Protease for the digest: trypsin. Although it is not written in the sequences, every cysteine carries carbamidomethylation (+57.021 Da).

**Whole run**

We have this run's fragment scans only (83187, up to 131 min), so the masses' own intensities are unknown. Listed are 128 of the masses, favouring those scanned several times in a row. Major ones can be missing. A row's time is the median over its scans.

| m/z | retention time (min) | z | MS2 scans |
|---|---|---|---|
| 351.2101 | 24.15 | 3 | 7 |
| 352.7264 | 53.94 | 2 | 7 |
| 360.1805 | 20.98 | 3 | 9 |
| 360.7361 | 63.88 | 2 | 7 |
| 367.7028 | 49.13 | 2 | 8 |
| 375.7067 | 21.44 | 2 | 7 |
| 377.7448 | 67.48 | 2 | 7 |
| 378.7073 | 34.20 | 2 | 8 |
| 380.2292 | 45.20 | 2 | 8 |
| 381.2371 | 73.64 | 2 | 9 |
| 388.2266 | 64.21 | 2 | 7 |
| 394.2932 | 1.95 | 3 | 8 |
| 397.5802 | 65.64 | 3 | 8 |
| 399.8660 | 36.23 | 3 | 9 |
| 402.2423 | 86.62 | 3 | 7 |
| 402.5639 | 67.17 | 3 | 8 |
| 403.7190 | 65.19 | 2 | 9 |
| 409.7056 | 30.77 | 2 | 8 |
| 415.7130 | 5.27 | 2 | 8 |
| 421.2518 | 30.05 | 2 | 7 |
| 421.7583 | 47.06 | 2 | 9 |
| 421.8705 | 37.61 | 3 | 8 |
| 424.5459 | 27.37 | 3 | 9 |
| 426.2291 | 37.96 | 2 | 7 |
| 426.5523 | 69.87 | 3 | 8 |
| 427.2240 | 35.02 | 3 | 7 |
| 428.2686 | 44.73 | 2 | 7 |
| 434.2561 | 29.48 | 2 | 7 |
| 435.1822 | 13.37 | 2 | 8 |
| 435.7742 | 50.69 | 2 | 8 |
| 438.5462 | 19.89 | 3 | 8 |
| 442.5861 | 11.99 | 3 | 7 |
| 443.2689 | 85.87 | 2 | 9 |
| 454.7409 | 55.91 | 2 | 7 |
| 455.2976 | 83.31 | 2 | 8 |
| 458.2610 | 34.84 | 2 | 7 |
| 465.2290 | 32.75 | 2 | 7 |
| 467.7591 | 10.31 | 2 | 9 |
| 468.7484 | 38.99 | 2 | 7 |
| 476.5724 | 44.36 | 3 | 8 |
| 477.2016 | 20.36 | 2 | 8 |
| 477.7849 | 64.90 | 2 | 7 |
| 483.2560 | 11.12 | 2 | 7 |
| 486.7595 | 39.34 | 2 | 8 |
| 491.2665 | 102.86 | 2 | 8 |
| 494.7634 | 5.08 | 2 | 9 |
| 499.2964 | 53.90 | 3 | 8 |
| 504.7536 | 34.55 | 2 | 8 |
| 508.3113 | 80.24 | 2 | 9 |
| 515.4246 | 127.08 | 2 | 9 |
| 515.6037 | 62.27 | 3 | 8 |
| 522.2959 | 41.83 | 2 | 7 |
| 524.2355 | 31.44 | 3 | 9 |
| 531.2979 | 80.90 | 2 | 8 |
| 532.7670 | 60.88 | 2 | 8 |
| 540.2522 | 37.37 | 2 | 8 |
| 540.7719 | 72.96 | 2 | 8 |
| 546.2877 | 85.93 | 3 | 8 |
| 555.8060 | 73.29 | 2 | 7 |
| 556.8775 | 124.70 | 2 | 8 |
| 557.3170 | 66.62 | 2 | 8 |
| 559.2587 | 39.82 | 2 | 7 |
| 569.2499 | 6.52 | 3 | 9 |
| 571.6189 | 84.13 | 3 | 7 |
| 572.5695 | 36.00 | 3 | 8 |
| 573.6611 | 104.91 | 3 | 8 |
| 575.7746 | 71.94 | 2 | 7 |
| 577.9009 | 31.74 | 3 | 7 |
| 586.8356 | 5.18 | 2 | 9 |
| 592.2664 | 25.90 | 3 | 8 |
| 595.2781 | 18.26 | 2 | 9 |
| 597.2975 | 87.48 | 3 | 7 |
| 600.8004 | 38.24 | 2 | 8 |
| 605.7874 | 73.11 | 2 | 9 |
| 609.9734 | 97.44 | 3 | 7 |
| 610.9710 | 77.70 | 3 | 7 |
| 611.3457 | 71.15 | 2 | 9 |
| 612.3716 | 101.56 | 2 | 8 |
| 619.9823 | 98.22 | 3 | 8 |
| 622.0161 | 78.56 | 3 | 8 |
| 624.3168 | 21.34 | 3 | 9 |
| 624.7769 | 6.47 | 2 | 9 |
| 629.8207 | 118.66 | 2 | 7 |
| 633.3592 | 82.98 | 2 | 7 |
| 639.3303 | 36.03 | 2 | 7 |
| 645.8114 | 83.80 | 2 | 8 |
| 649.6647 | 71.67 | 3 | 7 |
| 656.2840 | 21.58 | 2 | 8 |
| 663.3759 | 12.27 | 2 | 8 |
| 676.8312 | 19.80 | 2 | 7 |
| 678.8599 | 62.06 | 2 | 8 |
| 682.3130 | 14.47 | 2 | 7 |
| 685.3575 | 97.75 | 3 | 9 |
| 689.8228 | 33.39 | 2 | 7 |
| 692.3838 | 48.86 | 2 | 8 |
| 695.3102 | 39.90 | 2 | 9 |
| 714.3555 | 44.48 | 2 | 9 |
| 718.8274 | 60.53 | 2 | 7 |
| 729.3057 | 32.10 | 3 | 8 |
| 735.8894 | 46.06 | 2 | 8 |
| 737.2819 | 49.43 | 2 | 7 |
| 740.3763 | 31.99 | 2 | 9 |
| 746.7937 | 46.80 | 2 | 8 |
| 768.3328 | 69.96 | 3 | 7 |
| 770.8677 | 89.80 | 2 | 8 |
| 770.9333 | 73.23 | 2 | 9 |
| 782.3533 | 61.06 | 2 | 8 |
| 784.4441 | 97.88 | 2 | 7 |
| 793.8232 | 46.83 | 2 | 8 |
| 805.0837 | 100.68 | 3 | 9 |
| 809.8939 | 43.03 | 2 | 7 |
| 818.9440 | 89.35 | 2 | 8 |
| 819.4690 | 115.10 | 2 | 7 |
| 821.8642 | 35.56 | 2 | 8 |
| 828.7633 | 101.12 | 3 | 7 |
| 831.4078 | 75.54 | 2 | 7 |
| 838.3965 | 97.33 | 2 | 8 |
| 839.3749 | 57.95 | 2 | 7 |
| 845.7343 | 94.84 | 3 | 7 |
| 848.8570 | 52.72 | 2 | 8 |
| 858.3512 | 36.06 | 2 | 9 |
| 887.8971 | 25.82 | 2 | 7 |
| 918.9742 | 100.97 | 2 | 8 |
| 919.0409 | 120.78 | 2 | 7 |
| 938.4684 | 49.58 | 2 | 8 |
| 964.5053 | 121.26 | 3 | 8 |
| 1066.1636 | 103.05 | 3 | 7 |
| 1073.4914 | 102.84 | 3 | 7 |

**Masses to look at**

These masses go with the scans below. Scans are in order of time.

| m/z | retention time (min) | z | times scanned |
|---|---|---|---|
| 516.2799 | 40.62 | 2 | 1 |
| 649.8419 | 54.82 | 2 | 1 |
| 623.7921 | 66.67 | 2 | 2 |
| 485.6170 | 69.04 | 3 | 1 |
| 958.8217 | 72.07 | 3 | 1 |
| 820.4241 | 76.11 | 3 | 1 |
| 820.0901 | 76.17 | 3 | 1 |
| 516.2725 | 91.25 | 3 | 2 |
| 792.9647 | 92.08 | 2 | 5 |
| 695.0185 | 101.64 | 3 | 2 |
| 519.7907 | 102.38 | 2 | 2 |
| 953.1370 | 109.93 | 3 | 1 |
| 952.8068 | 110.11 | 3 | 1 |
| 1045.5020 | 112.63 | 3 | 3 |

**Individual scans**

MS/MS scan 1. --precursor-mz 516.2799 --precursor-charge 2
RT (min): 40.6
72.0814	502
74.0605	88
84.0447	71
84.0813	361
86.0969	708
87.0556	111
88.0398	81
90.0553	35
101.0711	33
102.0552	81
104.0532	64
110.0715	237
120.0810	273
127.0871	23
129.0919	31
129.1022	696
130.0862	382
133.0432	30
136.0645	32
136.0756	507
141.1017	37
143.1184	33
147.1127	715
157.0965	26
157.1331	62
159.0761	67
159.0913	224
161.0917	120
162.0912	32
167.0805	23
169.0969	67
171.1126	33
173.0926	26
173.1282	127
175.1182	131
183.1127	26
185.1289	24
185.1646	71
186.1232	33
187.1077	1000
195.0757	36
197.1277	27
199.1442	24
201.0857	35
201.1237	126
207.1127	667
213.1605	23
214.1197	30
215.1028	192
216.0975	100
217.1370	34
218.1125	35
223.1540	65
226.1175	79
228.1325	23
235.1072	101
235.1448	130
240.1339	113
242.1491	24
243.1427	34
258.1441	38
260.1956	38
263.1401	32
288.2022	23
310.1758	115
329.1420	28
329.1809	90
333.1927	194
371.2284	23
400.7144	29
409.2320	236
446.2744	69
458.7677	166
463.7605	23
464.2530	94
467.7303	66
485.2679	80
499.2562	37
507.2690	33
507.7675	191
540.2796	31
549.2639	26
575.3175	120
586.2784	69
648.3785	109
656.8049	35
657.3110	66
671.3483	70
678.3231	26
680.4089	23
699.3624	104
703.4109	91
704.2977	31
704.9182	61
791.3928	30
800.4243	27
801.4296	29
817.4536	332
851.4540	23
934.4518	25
Match: DVNKELWK
Certainty: confident
Fragment matches:
mz,ion
72.0814,immonium V
84.0447,immonium E-H2O
84.0813,immonium K-NH3
86.0969,immonium L/I
87.0556,immonium N
88.0398,a1
102.0552,immonium E
129.1022,y1-H2O
130.0862,y1-NH3
147.1127,y1
159.0913,immonium W
186.1232,internal VN-CO
187.1077,a2
214.1197,internal VN
215.1028,b2
240.1339,internal KE-H2O
243.1427,internal NK
258.1441,internal KE
329.1420,b3
333.1927,y2
371.2284,internal KEL
400.7144,y6-NH3^2
409.2320,y6^2
446.2744,y3
458.7677,y7^2
485.2679,internal NKEL
507.2690,precursor-H2O^2
507.7675,precursor-NH3^2
575.3175,y4
586.2784,b5
699.3624,b6
703.4109,y5
800.4243,y6-NH3
817.4536,y6

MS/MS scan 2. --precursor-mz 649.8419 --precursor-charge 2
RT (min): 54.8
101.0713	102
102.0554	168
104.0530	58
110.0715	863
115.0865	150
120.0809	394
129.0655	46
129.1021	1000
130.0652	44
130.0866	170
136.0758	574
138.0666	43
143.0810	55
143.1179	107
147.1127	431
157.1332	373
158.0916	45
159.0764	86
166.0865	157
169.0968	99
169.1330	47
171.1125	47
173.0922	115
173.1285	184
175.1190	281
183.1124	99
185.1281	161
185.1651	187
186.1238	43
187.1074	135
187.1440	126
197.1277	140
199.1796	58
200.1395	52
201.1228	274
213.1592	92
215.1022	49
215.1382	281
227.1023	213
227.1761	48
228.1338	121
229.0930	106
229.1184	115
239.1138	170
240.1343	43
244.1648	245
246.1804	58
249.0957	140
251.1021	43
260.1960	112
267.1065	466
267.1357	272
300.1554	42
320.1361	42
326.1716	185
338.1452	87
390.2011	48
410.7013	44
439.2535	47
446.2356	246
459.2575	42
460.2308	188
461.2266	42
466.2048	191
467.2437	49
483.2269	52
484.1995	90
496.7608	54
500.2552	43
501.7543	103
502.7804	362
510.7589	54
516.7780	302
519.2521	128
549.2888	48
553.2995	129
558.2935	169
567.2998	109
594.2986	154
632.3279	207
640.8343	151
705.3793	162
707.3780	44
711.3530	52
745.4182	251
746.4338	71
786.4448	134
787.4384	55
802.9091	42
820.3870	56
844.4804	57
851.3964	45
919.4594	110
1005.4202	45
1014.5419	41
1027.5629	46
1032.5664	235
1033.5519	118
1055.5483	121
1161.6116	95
Match: HEAQKPEVLTF
Certainty: confident
Fragment matches:
mz,ion
101.0713,immonium Q
102.0554,immonium E
110.0715,immonium H
120.0809,immonium F
166.0865,y1
239.1138,a2
249.0957,b2-H2O
267.1065,b2
267.1357,y2
320.1361,b3-H2O
326.1716,internal PEV
338.1452,b3
410.7013,b7^2
439.2535,internal PEVL
460.2308,b8^2
466.2048,b4
516.7780,b9^2
558.2935,b10-H2O^2
567.2998,b10^2
594.2986,b5
640.8343,precursor-H2O^2
705.3793,y6
820.3870,b7
919.4594,b8
1014.5419,b9-H2O
1161.6116,y10

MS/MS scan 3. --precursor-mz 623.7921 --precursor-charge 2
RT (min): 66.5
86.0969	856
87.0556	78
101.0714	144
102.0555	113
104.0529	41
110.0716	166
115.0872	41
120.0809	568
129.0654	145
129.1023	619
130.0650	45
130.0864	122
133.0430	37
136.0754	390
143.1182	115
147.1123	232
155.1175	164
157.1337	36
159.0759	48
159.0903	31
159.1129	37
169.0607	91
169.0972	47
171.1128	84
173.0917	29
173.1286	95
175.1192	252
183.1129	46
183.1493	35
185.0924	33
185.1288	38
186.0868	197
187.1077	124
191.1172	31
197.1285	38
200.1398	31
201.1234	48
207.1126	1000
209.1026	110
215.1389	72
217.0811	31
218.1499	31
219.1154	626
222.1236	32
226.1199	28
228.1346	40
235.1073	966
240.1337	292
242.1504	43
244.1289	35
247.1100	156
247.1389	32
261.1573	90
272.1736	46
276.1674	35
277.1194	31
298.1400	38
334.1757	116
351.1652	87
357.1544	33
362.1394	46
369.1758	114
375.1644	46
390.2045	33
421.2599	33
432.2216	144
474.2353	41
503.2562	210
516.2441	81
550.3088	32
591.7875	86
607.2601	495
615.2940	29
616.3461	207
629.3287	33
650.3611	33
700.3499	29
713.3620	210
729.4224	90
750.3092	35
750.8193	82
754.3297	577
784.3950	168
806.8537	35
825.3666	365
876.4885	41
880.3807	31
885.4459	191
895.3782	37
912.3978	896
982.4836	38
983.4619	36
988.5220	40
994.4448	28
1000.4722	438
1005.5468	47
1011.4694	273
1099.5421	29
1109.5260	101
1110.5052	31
Match: M(+15.99)VDTAYEFVR
Certainty: confident
Fragment matches:
mz,ion
102.0555,immonium E
104.0529,immonium M
120.0809,immonium F
136.0754,immonium Y
175.1192,y1
183.1129,b2-CH4SO
219.1154,a2
247.1100,b2
298.1400,b3-CH4SO
362.1394,b3
421.2599,y3
713.3620,y5
784.3950,y6
885.4459,y7
983.4619,y8-NH3
1000.4722,y8
1099.5421,y9

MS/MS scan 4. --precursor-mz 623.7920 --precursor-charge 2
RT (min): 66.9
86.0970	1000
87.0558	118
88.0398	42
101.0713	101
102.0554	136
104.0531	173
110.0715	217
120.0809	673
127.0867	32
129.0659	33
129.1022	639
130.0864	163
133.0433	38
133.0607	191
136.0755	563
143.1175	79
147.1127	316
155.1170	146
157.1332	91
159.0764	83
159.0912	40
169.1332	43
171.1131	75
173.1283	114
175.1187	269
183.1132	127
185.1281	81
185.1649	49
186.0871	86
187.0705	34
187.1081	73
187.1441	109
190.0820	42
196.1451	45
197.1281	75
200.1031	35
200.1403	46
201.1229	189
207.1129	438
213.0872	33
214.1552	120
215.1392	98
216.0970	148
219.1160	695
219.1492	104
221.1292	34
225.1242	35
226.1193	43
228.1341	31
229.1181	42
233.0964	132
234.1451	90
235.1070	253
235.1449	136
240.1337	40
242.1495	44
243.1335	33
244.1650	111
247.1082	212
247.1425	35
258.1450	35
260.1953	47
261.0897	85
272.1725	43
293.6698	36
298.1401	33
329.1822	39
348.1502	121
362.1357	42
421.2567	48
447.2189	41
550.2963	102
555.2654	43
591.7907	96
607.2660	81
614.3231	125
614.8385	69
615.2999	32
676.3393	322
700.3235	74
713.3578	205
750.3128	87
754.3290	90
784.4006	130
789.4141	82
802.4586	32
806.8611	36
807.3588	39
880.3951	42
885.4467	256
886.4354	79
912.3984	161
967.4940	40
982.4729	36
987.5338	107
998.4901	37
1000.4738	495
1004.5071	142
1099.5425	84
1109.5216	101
Same precursor as scan 3 and at about the same time. Recurring here: that scan's b3, y1, y3, y5, y6, y7, y8 and y9.
Match: M(+15.99)VDTAYEFVR
Certainty: confident
Fragment matches:
mz,ion
88.0398,immonium D
102.0554,immonium E
104.0531,immonium M
120.0809,immonium F
136.0755,immonium Y
175.1187,y1
183.1132,b2-CH4SO
219.1160,a2
247.1082,b2
298.1401,b3-CH4SO
362.1357,b3
421.2567,y3
550.2963,y4
591.7907,precursor-CH4SO^2
713.3578,y5
784.4006,y6
885.4467,y7
982.4729,y8-H2O
1000.4738,y8
1099.5425,y9

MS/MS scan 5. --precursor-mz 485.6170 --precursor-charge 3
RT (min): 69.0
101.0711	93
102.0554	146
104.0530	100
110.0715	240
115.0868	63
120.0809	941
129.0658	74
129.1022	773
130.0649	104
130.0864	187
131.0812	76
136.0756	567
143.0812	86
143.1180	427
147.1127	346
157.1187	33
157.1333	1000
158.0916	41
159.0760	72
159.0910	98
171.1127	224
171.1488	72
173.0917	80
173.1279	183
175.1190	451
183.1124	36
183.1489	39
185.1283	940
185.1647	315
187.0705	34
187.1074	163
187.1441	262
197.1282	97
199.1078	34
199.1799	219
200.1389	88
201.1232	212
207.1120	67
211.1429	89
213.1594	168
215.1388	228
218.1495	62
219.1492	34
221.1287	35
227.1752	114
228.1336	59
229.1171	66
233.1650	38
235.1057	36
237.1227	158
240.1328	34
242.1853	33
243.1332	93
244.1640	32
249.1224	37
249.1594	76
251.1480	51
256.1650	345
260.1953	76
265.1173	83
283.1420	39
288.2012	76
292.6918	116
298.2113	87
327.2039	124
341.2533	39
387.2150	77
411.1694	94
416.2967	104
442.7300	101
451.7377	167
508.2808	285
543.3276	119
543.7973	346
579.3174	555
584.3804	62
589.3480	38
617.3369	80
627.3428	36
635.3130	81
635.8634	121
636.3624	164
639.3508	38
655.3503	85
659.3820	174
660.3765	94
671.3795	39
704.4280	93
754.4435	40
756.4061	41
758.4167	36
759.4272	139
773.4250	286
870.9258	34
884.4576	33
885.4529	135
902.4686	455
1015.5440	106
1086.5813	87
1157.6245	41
Match: LAIAAIENGADKIR
Certainty: confident
Fragment matches:
mz,ion
102.0554,immonium E
157.1333,a2
158.0916,y1-NH3
175.1190,y1
185.1283,b2
200.1389,y3-NH3^2
256.1650,internal AIA
288.2012,y2
298.2113,b3
327.2039,internal AIAA
387.2150,y7^2
416.2967,y3
442.7300,y8-H2O^2
451.7377,y8^2
508.2808,y9^2
543.7973,y10^2
579.3174,y11^2
627.3428,y12-NH3^2
635.8634,y12^2
636.3624,y12^2 isotope
659.3820,y6
671.3795,y13^2
756.4061,y7-NH3
773.4250,y7
884.4576,y8-H2O
885.4529,y8-NH3
902.4686,y8
1015.5440,y9
1086.5813,y10
1157.6245,y11

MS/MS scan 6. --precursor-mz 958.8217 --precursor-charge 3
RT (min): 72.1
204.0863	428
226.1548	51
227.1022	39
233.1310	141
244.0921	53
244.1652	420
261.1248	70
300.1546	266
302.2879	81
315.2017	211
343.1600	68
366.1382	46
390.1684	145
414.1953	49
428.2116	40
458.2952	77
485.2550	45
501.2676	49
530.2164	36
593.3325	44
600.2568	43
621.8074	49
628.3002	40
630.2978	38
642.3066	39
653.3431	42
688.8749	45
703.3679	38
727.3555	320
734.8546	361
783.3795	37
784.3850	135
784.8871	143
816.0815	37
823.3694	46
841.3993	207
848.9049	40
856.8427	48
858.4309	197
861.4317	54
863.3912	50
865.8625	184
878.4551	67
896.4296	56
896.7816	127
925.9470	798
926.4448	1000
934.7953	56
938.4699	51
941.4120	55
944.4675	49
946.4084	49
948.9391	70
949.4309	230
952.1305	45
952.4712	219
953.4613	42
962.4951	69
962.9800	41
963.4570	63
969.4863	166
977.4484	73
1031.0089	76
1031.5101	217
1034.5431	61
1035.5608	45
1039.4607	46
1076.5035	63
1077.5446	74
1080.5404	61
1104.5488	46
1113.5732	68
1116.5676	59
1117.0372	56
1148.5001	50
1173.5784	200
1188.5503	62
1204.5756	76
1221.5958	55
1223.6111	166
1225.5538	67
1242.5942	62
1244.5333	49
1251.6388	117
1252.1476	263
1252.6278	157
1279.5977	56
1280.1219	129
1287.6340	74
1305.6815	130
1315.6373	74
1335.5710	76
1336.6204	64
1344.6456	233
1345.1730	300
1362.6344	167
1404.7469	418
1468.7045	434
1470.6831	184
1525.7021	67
Match: AIDAGVDAVHKVEVPESWKNPEADAPK isolated at M+2
Certainty: confident
Fragment matches:
mz,ion
226.1548,y2-H2O
244.0921,internal DAG
244.1652,y2
300.1546,b3
315.2017,y3
343.1600,internal DAGV
428.2116,b5
485.2550,y9^2
501.2676,y5
621.8074,y11^2
630.2978,y6
642.3066,b7
653.3431,b13^2
727.3555,y7
734.8546,y13^2
784.3850,y14^2
784.8871,y14^2 isotope
841.3993,y8
848.9049,y15^2
858.4309,y24^3
896.7816,y25^3
952.4712,b18^2
962.4951,y17^2
969.4863,y9
1031.0089,y18^2
1031.5101,y18^2 isotope
1080.5404,y19^2
1113.5732,b21-NH3^2
1173.5784,y21^2
1242.5942,y11
1251.6388,y23^2
1252.1476,y23^2 isotope
1305.6815,b13
1344.6456,y25^2
1404.7469,b14
1468.7045,y13

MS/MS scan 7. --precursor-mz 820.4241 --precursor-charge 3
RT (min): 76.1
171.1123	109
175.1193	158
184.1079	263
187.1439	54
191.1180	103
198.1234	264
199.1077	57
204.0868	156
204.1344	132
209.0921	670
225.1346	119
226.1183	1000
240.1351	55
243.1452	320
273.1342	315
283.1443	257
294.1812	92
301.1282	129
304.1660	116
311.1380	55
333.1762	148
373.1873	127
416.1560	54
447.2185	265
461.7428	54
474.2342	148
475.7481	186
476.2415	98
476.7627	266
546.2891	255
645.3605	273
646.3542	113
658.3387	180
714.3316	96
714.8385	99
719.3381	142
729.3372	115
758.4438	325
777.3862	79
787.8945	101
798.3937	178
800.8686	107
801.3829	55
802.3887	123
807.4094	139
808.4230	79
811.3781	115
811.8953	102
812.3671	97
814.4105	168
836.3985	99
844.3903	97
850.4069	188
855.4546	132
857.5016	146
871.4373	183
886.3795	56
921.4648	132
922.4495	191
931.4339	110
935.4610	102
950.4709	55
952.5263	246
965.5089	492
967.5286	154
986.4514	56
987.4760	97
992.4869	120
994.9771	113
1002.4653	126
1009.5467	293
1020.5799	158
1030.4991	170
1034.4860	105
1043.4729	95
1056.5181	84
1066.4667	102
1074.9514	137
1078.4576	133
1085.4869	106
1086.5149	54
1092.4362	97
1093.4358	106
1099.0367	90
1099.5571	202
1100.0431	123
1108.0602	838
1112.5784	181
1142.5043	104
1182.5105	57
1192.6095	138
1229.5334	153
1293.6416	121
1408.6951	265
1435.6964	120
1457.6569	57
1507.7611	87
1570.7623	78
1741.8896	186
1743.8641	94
Match: NKPQFTPHVDTGDYVIVVNADK isolated at M+2
Certainty: confident
Fragment matches:
mz,ion
225.1346,b2-H2O
226.1183,b2-NH3
243.1452,b2
333.1762,y3
373.1873,internal PQF
447.2185,y4
474.2342,internal PQFT
475.7481,b8^2
546.2891,y5
645.3605,y6
719.3381,b13^2
758.4438,y7
800.8686,b14^2
814.4105,y15-NH3^2
850.4069,b15^2
857.5016,y8
871.4373,y16^2
950.4709,b8
1020.5799,y9
1099.0367,y20-H2O^2
1099.5571,y20-NH3^2
1108.0602,y20^2
1192.6095,y11
1408.6951,y13
1507.7611,y14
1741.8896,y16

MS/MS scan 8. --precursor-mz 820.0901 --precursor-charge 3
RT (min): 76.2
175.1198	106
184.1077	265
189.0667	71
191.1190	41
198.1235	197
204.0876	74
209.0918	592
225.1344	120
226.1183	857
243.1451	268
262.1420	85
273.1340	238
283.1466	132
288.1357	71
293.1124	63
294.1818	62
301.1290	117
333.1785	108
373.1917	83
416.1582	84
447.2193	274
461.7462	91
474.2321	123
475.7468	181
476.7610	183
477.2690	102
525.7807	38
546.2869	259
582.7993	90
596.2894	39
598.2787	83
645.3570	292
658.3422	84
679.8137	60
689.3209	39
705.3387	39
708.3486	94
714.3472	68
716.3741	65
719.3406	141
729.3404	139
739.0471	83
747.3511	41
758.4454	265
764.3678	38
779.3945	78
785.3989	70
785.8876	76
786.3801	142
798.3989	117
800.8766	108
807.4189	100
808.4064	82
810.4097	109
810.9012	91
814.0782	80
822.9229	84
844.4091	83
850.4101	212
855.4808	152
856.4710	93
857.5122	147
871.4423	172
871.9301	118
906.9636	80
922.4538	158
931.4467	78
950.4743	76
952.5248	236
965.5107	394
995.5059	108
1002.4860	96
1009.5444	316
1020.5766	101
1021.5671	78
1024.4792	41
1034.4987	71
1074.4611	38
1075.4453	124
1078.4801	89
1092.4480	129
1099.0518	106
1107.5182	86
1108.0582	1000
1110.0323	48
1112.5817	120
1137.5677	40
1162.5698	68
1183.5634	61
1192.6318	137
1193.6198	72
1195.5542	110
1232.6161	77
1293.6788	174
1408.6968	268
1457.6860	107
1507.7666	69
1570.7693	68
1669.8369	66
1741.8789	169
Match: NKPQFTPHVDTGDYVIVVNADK isolated at M+1
Certainty: confident
Fragment matches:
mz,ion
225.1344,b2-H2O
226.1183,b2-NH3
243.1451,b2
262.1420,y2
333.1785,y3
447.2193,y4
475.7468,b8^2
546.2869,y5
582.7993,b10^2
645.3570,y6
708.3486,internal PQFTPH
716.3741,b6
719.3406,b13^2
758.4454,y7
800.8766,b14^2
814.0782,precursor-NH3^3
822.9229,y15^2
850.4101,b15^2
857.5122,y8
871.4423,y16^2
906.9636,b16^2
950.4743,b8
995.5059,y18^2
1020.5766,y9
1099.0518,y20-H2O^2
1108.0582,y20^2
1192.6318,y11
1293.6788,y12
1408.6968,y13
1507.7666,y14
1741.8789,y16

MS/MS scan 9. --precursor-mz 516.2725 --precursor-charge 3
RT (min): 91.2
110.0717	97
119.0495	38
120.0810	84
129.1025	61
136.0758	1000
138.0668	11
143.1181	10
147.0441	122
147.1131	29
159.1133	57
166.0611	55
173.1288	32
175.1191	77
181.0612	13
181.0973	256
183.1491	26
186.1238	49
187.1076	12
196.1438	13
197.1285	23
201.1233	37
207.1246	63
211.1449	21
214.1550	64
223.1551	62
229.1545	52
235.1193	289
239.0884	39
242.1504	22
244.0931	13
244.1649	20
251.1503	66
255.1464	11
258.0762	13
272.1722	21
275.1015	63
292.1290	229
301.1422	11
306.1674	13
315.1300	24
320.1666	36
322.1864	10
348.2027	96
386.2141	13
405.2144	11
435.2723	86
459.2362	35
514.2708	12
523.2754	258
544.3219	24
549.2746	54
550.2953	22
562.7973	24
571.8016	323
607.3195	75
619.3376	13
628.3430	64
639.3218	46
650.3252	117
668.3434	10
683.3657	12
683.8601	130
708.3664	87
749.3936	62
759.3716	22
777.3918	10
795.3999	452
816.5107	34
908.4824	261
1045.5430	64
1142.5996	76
Match: YQIPHISTGDIFR
Certainty: confident
Fragment matches:
mz,ion
110.0717,immonium H
120.0810,immonium F
136.0758,immonium Y
173.1288,internal IS-CO
175.1191,y1
183.1491,internal IP-CO
201.1233,internal IS
207.1246,internal PH-CO
211.1449,internal IP
214.1550,internal QI-CO
223.1551,internal HI-CO
235.1193,internal PH
242.1504,internal QI
251.1503,internal HI
275.1015,b2-NH3
292.1290,b2
320.1666,b5^2
322.1864,y2
348.2027,internal IPH
405.2144,b3
435.2723,y3
514.2708,y9-H2O^2
523.2754,y9^2
550.2953,y4
562.7973,y10-H2O^2
571.8016,y10^2
607.3195,y5
619.3376,y11-H2O^2
628.3430,y11^2
639.3218,b5
683.3657,y12-H2O^2
683.8601,y12-NH3^2
708.3664,y6
777.3918,y7-H2O
795.3999,y7
908.4824,y8
1045.5430,y9
1142.5996,y10
Another precursor seems to contribute: SVNEALAIVTYNPR, 3+, precursor 516.28. Ions: b2 187.1076, y2 272.1722, y3 386.2141, y4 549.2746, y5 650.3252, y6 749.3936

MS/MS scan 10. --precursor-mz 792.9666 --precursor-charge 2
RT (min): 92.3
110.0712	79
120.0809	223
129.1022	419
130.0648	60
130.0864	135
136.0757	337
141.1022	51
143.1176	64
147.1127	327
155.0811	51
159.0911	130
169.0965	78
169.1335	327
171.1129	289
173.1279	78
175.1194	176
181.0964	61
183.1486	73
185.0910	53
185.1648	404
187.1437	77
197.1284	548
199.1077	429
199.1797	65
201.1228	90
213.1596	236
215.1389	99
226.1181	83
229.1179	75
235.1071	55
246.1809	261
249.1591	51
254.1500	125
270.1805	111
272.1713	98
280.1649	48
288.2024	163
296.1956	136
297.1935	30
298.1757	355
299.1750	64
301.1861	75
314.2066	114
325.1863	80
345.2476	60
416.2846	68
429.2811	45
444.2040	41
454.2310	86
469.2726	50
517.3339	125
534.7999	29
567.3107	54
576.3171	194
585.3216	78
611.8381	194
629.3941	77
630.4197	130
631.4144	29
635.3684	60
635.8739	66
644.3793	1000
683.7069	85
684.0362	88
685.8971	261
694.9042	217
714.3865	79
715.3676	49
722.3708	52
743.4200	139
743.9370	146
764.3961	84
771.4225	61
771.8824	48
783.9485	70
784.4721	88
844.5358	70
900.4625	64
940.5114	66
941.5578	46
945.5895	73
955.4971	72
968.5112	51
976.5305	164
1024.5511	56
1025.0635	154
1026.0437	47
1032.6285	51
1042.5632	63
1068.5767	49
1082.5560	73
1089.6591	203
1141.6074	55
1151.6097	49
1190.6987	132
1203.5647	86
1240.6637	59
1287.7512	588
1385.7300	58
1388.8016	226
Match: VPTPTGSTTILTAVVK
Certainty: confident
Fragment matches:
mz,ion
129.1022,y1-H2O
130.0864,y1-NH3
143.1176,internal AV-CO
147.1127,y1
169.1335,a2
171.1129,internal AV
181.0964,internal PT-H2O
187.1437,internal TI-CO
197.1284,b2
199.1077,internal PT
215.1389,internal TI
246.1809,y2
270.1805,a3
280.1649,b3-H2O
298.1757,b3
345.2476,y3
416.2846,y4
454.2310,internal PTPTG
517.3339,y5
630.4197,y6
635.3684,y13-H2O^2
635.8739,y13-NH3^2
644.3793,y13^2
685.8971,y14-H2O^2
694.9042,y14^2
743.4200,y15^2
783.9485,precursor-H2O^2
844.5358,y8
945.5895,y9
955.4971,b10
1032.6285,y10
1068.5767,b11
1089.6591,y11
1151.6097,b12-H2O
1190.6987,y12
1240.6637,b13
1287.7512,y13
1388.8016,y14

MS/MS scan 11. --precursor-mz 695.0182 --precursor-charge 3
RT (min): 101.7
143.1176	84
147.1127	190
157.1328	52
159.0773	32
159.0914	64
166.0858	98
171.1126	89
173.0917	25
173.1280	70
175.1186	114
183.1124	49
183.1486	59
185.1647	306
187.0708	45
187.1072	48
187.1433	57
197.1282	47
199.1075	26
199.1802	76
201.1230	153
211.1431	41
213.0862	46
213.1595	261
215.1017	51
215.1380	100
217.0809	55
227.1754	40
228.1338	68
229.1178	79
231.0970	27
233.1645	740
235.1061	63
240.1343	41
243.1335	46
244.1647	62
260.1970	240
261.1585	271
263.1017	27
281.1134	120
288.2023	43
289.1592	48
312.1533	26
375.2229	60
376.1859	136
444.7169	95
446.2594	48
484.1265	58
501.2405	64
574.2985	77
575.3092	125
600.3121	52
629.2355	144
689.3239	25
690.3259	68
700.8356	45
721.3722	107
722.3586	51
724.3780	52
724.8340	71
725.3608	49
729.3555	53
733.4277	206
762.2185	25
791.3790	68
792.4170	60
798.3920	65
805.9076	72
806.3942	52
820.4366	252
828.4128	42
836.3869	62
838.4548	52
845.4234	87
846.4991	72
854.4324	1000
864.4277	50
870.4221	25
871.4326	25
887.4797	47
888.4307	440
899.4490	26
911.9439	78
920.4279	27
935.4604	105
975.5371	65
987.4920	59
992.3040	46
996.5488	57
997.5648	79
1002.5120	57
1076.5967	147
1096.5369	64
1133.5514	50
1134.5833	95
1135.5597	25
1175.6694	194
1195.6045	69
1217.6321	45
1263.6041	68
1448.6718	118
Match: FLDPPLHEFVPTDEADIK
Certainty: confident
Fragment matches:
mz,ion
147.1127,y1
159.0773,internal AD-CO
171.1126,internal PT-CO
183.1486,internal PL-CO
187.0708,internal AD
197.1282,internal VP
199.1075,internal PT
201.1230,internal LD-CO
211.1431,internal PL
213.0862,internal DP
217.0809,internal TD
229.1178,internal LD
233.1645,a2
260.1970,y2
261.1585,b2
375.2229,y3
376.1859,b3
444.7169,y8^2
446.2594,y4
574.2985,internal PPLHE
575.3092,y5
629.2355,internal PTDEAD
690.3259,y6
700.8356,y12^2
791.3790,y7
805.9076,y14^2
820.4366,b7
845.4234,y15-H2O^2
854.4324,y15^2
870.4221,y8-H2O
871.4326,y8-H2O isotope
888.4307,y8
911.9439,y16^2
987.4920,y9
1096.5369,b9
1134.5833,y10
1195.6045,b10
1263.6041,y11

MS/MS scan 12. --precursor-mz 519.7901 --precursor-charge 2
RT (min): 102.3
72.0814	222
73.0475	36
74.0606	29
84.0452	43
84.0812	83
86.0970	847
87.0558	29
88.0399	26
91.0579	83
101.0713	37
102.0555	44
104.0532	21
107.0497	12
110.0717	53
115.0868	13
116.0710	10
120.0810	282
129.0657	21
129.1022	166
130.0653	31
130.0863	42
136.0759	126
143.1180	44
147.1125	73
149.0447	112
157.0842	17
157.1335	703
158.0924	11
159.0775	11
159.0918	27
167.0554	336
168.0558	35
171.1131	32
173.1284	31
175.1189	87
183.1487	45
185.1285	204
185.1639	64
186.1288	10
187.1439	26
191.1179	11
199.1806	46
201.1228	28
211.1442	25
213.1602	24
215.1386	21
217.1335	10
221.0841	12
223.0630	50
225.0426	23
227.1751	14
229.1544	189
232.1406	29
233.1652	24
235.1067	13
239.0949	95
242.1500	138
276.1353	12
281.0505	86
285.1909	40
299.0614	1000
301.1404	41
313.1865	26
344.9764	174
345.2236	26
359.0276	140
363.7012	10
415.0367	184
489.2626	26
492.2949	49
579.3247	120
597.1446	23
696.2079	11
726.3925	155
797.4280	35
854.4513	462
Match: AIGAFSFLGR
Certainty: confident
Fragment matches:
mz,ion
86.0970,immonium L/I
101.0713,internal GA-CO
120.0810,immonium F
129.0657,internal GA
143.1180,internal IG-CO
157.1335,a2
158.0924,y1-NH3
171.1131,internal IG
175.1189,y1
185.1285,b2
232.1406,y2
235.1067,internal FS
242.1500,b3
276.1353,internal GAF
285.1909,a4
313.1865,b4
345.2236,y3
363.7012,y6^2
492.2949,y4
579.3247,y5
726.3925,y6
797.4280,y7
854.4513,y8

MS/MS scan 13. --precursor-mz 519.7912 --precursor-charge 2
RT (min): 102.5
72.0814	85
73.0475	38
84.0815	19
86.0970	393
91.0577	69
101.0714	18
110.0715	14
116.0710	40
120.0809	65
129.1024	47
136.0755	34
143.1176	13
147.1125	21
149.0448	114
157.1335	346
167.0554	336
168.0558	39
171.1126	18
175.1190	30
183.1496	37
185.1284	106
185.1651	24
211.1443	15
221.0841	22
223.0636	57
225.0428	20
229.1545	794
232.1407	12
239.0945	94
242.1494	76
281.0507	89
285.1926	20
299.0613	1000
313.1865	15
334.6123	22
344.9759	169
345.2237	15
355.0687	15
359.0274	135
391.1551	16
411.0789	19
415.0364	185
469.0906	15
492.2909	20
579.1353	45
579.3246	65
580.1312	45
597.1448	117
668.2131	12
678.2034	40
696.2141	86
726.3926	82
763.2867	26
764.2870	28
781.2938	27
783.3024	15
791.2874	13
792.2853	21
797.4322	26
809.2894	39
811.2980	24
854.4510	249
Same precursor as scan 12 and at about the same time. Recurring here: scan 12's y1, y2, y3, y4, y5, y6, y7 and y8.
Match: AIGAFSFLGR
Certainty: confident
Fragment matches:
mz,ion
86.0970,immonium L/I
120.0809,immonium F
157.1335,a2
175.1190,y1
185.1284,b2
232.1407,y2
242.1494,b3
285.1926,a4
313.1865,b4
345.2237,y3
492.2909,y4
579.3246,y5
726.3926,y6
797.4322,y7
854.4510,y8

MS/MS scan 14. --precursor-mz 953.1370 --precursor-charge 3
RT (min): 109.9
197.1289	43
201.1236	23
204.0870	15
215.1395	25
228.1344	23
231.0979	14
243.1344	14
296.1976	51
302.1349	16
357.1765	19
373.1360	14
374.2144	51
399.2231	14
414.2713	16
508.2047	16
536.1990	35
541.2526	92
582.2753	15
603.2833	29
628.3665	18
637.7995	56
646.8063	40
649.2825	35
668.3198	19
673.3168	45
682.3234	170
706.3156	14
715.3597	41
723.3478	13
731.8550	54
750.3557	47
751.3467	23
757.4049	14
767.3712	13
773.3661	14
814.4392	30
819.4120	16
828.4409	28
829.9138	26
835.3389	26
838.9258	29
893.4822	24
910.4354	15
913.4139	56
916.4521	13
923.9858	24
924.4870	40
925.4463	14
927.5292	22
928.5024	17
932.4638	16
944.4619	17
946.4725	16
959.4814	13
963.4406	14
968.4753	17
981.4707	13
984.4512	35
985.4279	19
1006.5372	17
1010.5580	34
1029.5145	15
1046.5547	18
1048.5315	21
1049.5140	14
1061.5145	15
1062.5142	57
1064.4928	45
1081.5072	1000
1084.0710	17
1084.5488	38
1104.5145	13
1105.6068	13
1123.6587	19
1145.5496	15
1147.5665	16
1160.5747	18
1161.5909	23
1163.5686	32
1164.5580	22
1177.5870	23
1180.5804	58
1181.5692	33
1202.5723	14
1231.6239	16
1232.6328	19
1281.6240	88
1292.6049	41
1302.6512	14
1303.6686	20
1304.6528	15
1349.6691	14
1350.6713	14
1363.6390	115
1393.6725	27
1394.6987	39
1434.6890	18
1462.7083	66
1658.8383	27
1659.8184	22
Match: DAEGYLGEKVTEAVITVPAYFNDAQR isolated at M+1
Certainty: confident
Fragment matches:
mz,ion
197.1289,internal VP
201.1236,internal VT
215.1395,internal IT
231.0979,internal TE
302.1349,internal TEA
373.1360,b4
374.2144,y3
508.2047,a5
536.1990,b5
541.2526,y9^2
582.2753,b11^2
603.2833,y5
637.7995,b12-H2O^2
646.8063,b12^2
649.2825,b6
673.3168,b13-H2O^2
682.3234,b13^2
706.3156,b7
723.3478,b14-NH3^2
731.8550,b14^2
750.3557,y6
829.9138,b16-H2O^2
835.3389,b8
838.9258,b16^2
913.4139,y7
963.4406,b9
984.4512,y8
1062.5142,b10
1064.4928,y9-NH3
1081.5072,y9
1145.5496,b11-H2O
1163.5686,b11
1180.5804,y10
1281.6240,y11
1292.6049,b12
1363.6390,b13
1394.6987,y12
1462.7083,b14
1658.8383,b16-H2O
1659.8184,b16-NH3

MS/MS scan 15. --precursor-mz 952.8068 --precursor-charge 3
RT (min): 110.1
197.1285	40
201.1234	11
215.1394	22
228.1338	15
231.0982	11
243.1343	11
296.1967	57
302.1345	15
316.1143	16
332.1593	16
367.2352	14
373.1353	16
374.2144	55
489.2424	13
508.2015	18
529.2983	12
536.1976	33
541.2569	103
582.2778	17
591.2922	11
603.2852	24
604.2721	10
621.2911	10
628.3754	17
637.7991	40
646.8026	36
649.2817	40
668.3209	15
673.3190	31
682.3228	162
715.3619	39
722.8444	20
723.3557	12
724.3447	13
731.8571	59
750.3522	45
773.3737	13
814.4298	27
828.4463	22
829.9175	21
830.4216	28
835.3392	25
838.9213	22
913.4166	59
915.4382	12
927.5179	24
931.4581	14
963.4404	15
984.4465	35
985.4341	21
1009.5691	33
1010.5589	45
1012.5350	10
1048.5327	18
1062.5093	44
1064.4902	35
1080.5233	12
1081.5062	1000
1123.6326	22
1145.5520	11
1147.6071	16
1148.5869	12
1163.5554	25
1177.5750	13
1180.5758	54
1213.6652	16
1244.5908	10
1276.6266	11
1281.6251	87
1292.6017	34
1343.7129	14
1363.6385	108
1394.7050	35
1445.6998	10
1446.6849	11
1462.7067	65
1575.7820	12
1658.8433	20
Match: DAEGYLGEKVTEAVITVPAYFNDAQR
Certainty: confident
Fragment matches:
mz,ion
197.1285,internal VP
201.1234,internal VT
215.1394,internal IT
231.0982,internal TE
302.1345,internal TEA
316.1143,b3
332.1593,internal PAY
373.1353,b4
374.2144,y3
489.2424,y4
508.2015,a5
536.1976,b5
541.2569,y9^2
582.2778,b11^2
603.2852,y5
621.2911,a6
637.7991,b12-H2O^2
646.8026,b12^2
649.2817,b6
673.3190,b13-H2O^2
682.3228,b13^2
722.8444,b14-H2O^2
731.8571,b14^2
750.3522,y6
829.9175,b16-H2O^2
830.4216,b16-H2O^2 isotope
835.3392,b8
838.9213,b16^2
913.4166,y7
963.4404,b9
984.4465,y8
1062.5093,b10
1081.5062,y9
1145.5520,b11-H2O
1163.5554,b11
1180.5758,y10
1281.6251,y11
1292.6017,b12
1363.6385,b13
1394.7050,y12
1462.7067,b14
1575.7820,b15

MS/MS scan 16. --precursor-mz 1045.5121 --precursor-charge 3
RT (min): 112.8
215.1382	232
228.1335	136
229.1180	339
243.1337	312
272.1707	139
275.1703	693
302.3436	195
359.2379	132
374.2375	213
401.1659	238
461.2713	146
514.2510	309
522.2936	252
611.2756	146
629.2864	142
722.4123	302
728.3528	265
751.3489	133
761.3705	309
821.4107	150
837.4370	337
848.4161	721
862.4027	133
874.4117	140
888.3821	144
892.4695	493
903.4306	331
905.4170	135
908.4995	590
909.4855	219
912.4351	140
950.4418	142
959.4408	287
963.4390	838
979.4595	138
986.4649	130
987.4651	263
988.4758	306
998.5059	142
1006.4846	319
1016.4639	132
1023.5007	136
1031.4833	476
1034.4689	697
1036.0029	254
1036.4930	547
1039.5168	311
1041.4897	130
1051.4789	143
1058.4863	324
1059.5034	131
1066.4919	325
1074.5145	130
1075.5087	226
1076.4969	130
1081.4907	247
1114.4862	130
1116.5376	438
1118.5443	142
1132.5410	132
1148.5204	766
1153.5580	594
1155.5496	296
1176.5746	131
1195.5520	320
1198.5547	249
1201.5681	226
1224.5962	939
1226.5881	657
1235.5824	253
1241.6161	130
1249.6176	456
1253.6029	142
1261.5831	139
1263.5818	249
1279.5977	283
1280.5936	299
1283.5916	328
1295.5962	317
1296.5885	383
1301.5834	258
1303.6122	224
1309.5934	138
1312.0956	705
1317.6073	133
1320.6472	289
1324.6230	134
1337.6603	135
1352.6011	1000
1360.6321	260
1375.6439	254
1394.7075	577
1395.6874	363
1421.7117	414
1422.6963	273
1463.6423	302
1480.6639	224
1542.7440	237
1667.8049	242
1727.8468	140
Match: SVQEGGAVYNFTGPQGFGIANMADSLYAIR isolated at M+1
Certainty: fairly confident
Fragment matches:
mz,ion
359.2379,y3
522.2936,y4
611.2756,b7-H2O
629.2864,b7
722.4123,y6
728.3528,b8
837.4370,y7
903.4306,y17-H2O^2
987.4651,b10-H2O
988.4758,b10-H2O isotope
1039.5168,y9
1153.5580,y10
1224.5962,y11
1235.5824,b12-H2O
1279.5977,y24-H2O^2
1320.6472,y12-NH3
1337.6603,y12
1394.7075,y13

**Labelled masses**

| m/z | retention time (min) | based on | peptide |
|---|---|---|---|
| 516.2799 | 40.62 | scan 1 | DVNKELWK |
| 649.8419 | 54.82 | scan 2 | HEAQKPEVLTF |
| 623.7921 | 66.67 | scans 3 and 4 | M(+15.99)VDTAYEFVR |
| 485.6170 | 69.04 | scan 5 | LAIAAIENGADKIR |
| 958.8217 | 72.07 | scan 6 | AIDAGVDAVHKVEVPESWKNPEADAPK isolated at M+2 |
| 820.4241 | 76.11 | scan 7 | NKPQFTPHVDTGDYVIVVNADK isolated at M+2 |
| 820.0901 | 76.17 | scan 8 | NKPQFTPHVDTGDYVIVVNADK isolated at M+1 |
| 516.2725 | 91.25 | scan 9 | YQIPHISTGDIFR |
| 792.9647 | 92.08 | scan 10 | VPTPTGSTTILTAVVK |
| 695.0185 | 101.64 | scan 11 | FLDPPLHEFVPTDEADIK |
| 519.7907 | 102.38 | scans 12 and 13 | AIGAFSFLGR |
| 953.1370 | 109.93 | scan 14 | DAEGYLGEKVTEAVITVPAYFNDAQR isolated at M+1 |
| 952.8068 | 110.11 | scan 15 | DAEGYLGEKVTEAVITVPAYFNDAQR |
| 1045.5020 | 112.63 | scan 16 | SVQEGGAVYNFTGPQGFGIANMADSLYAIR isolated at M+1 |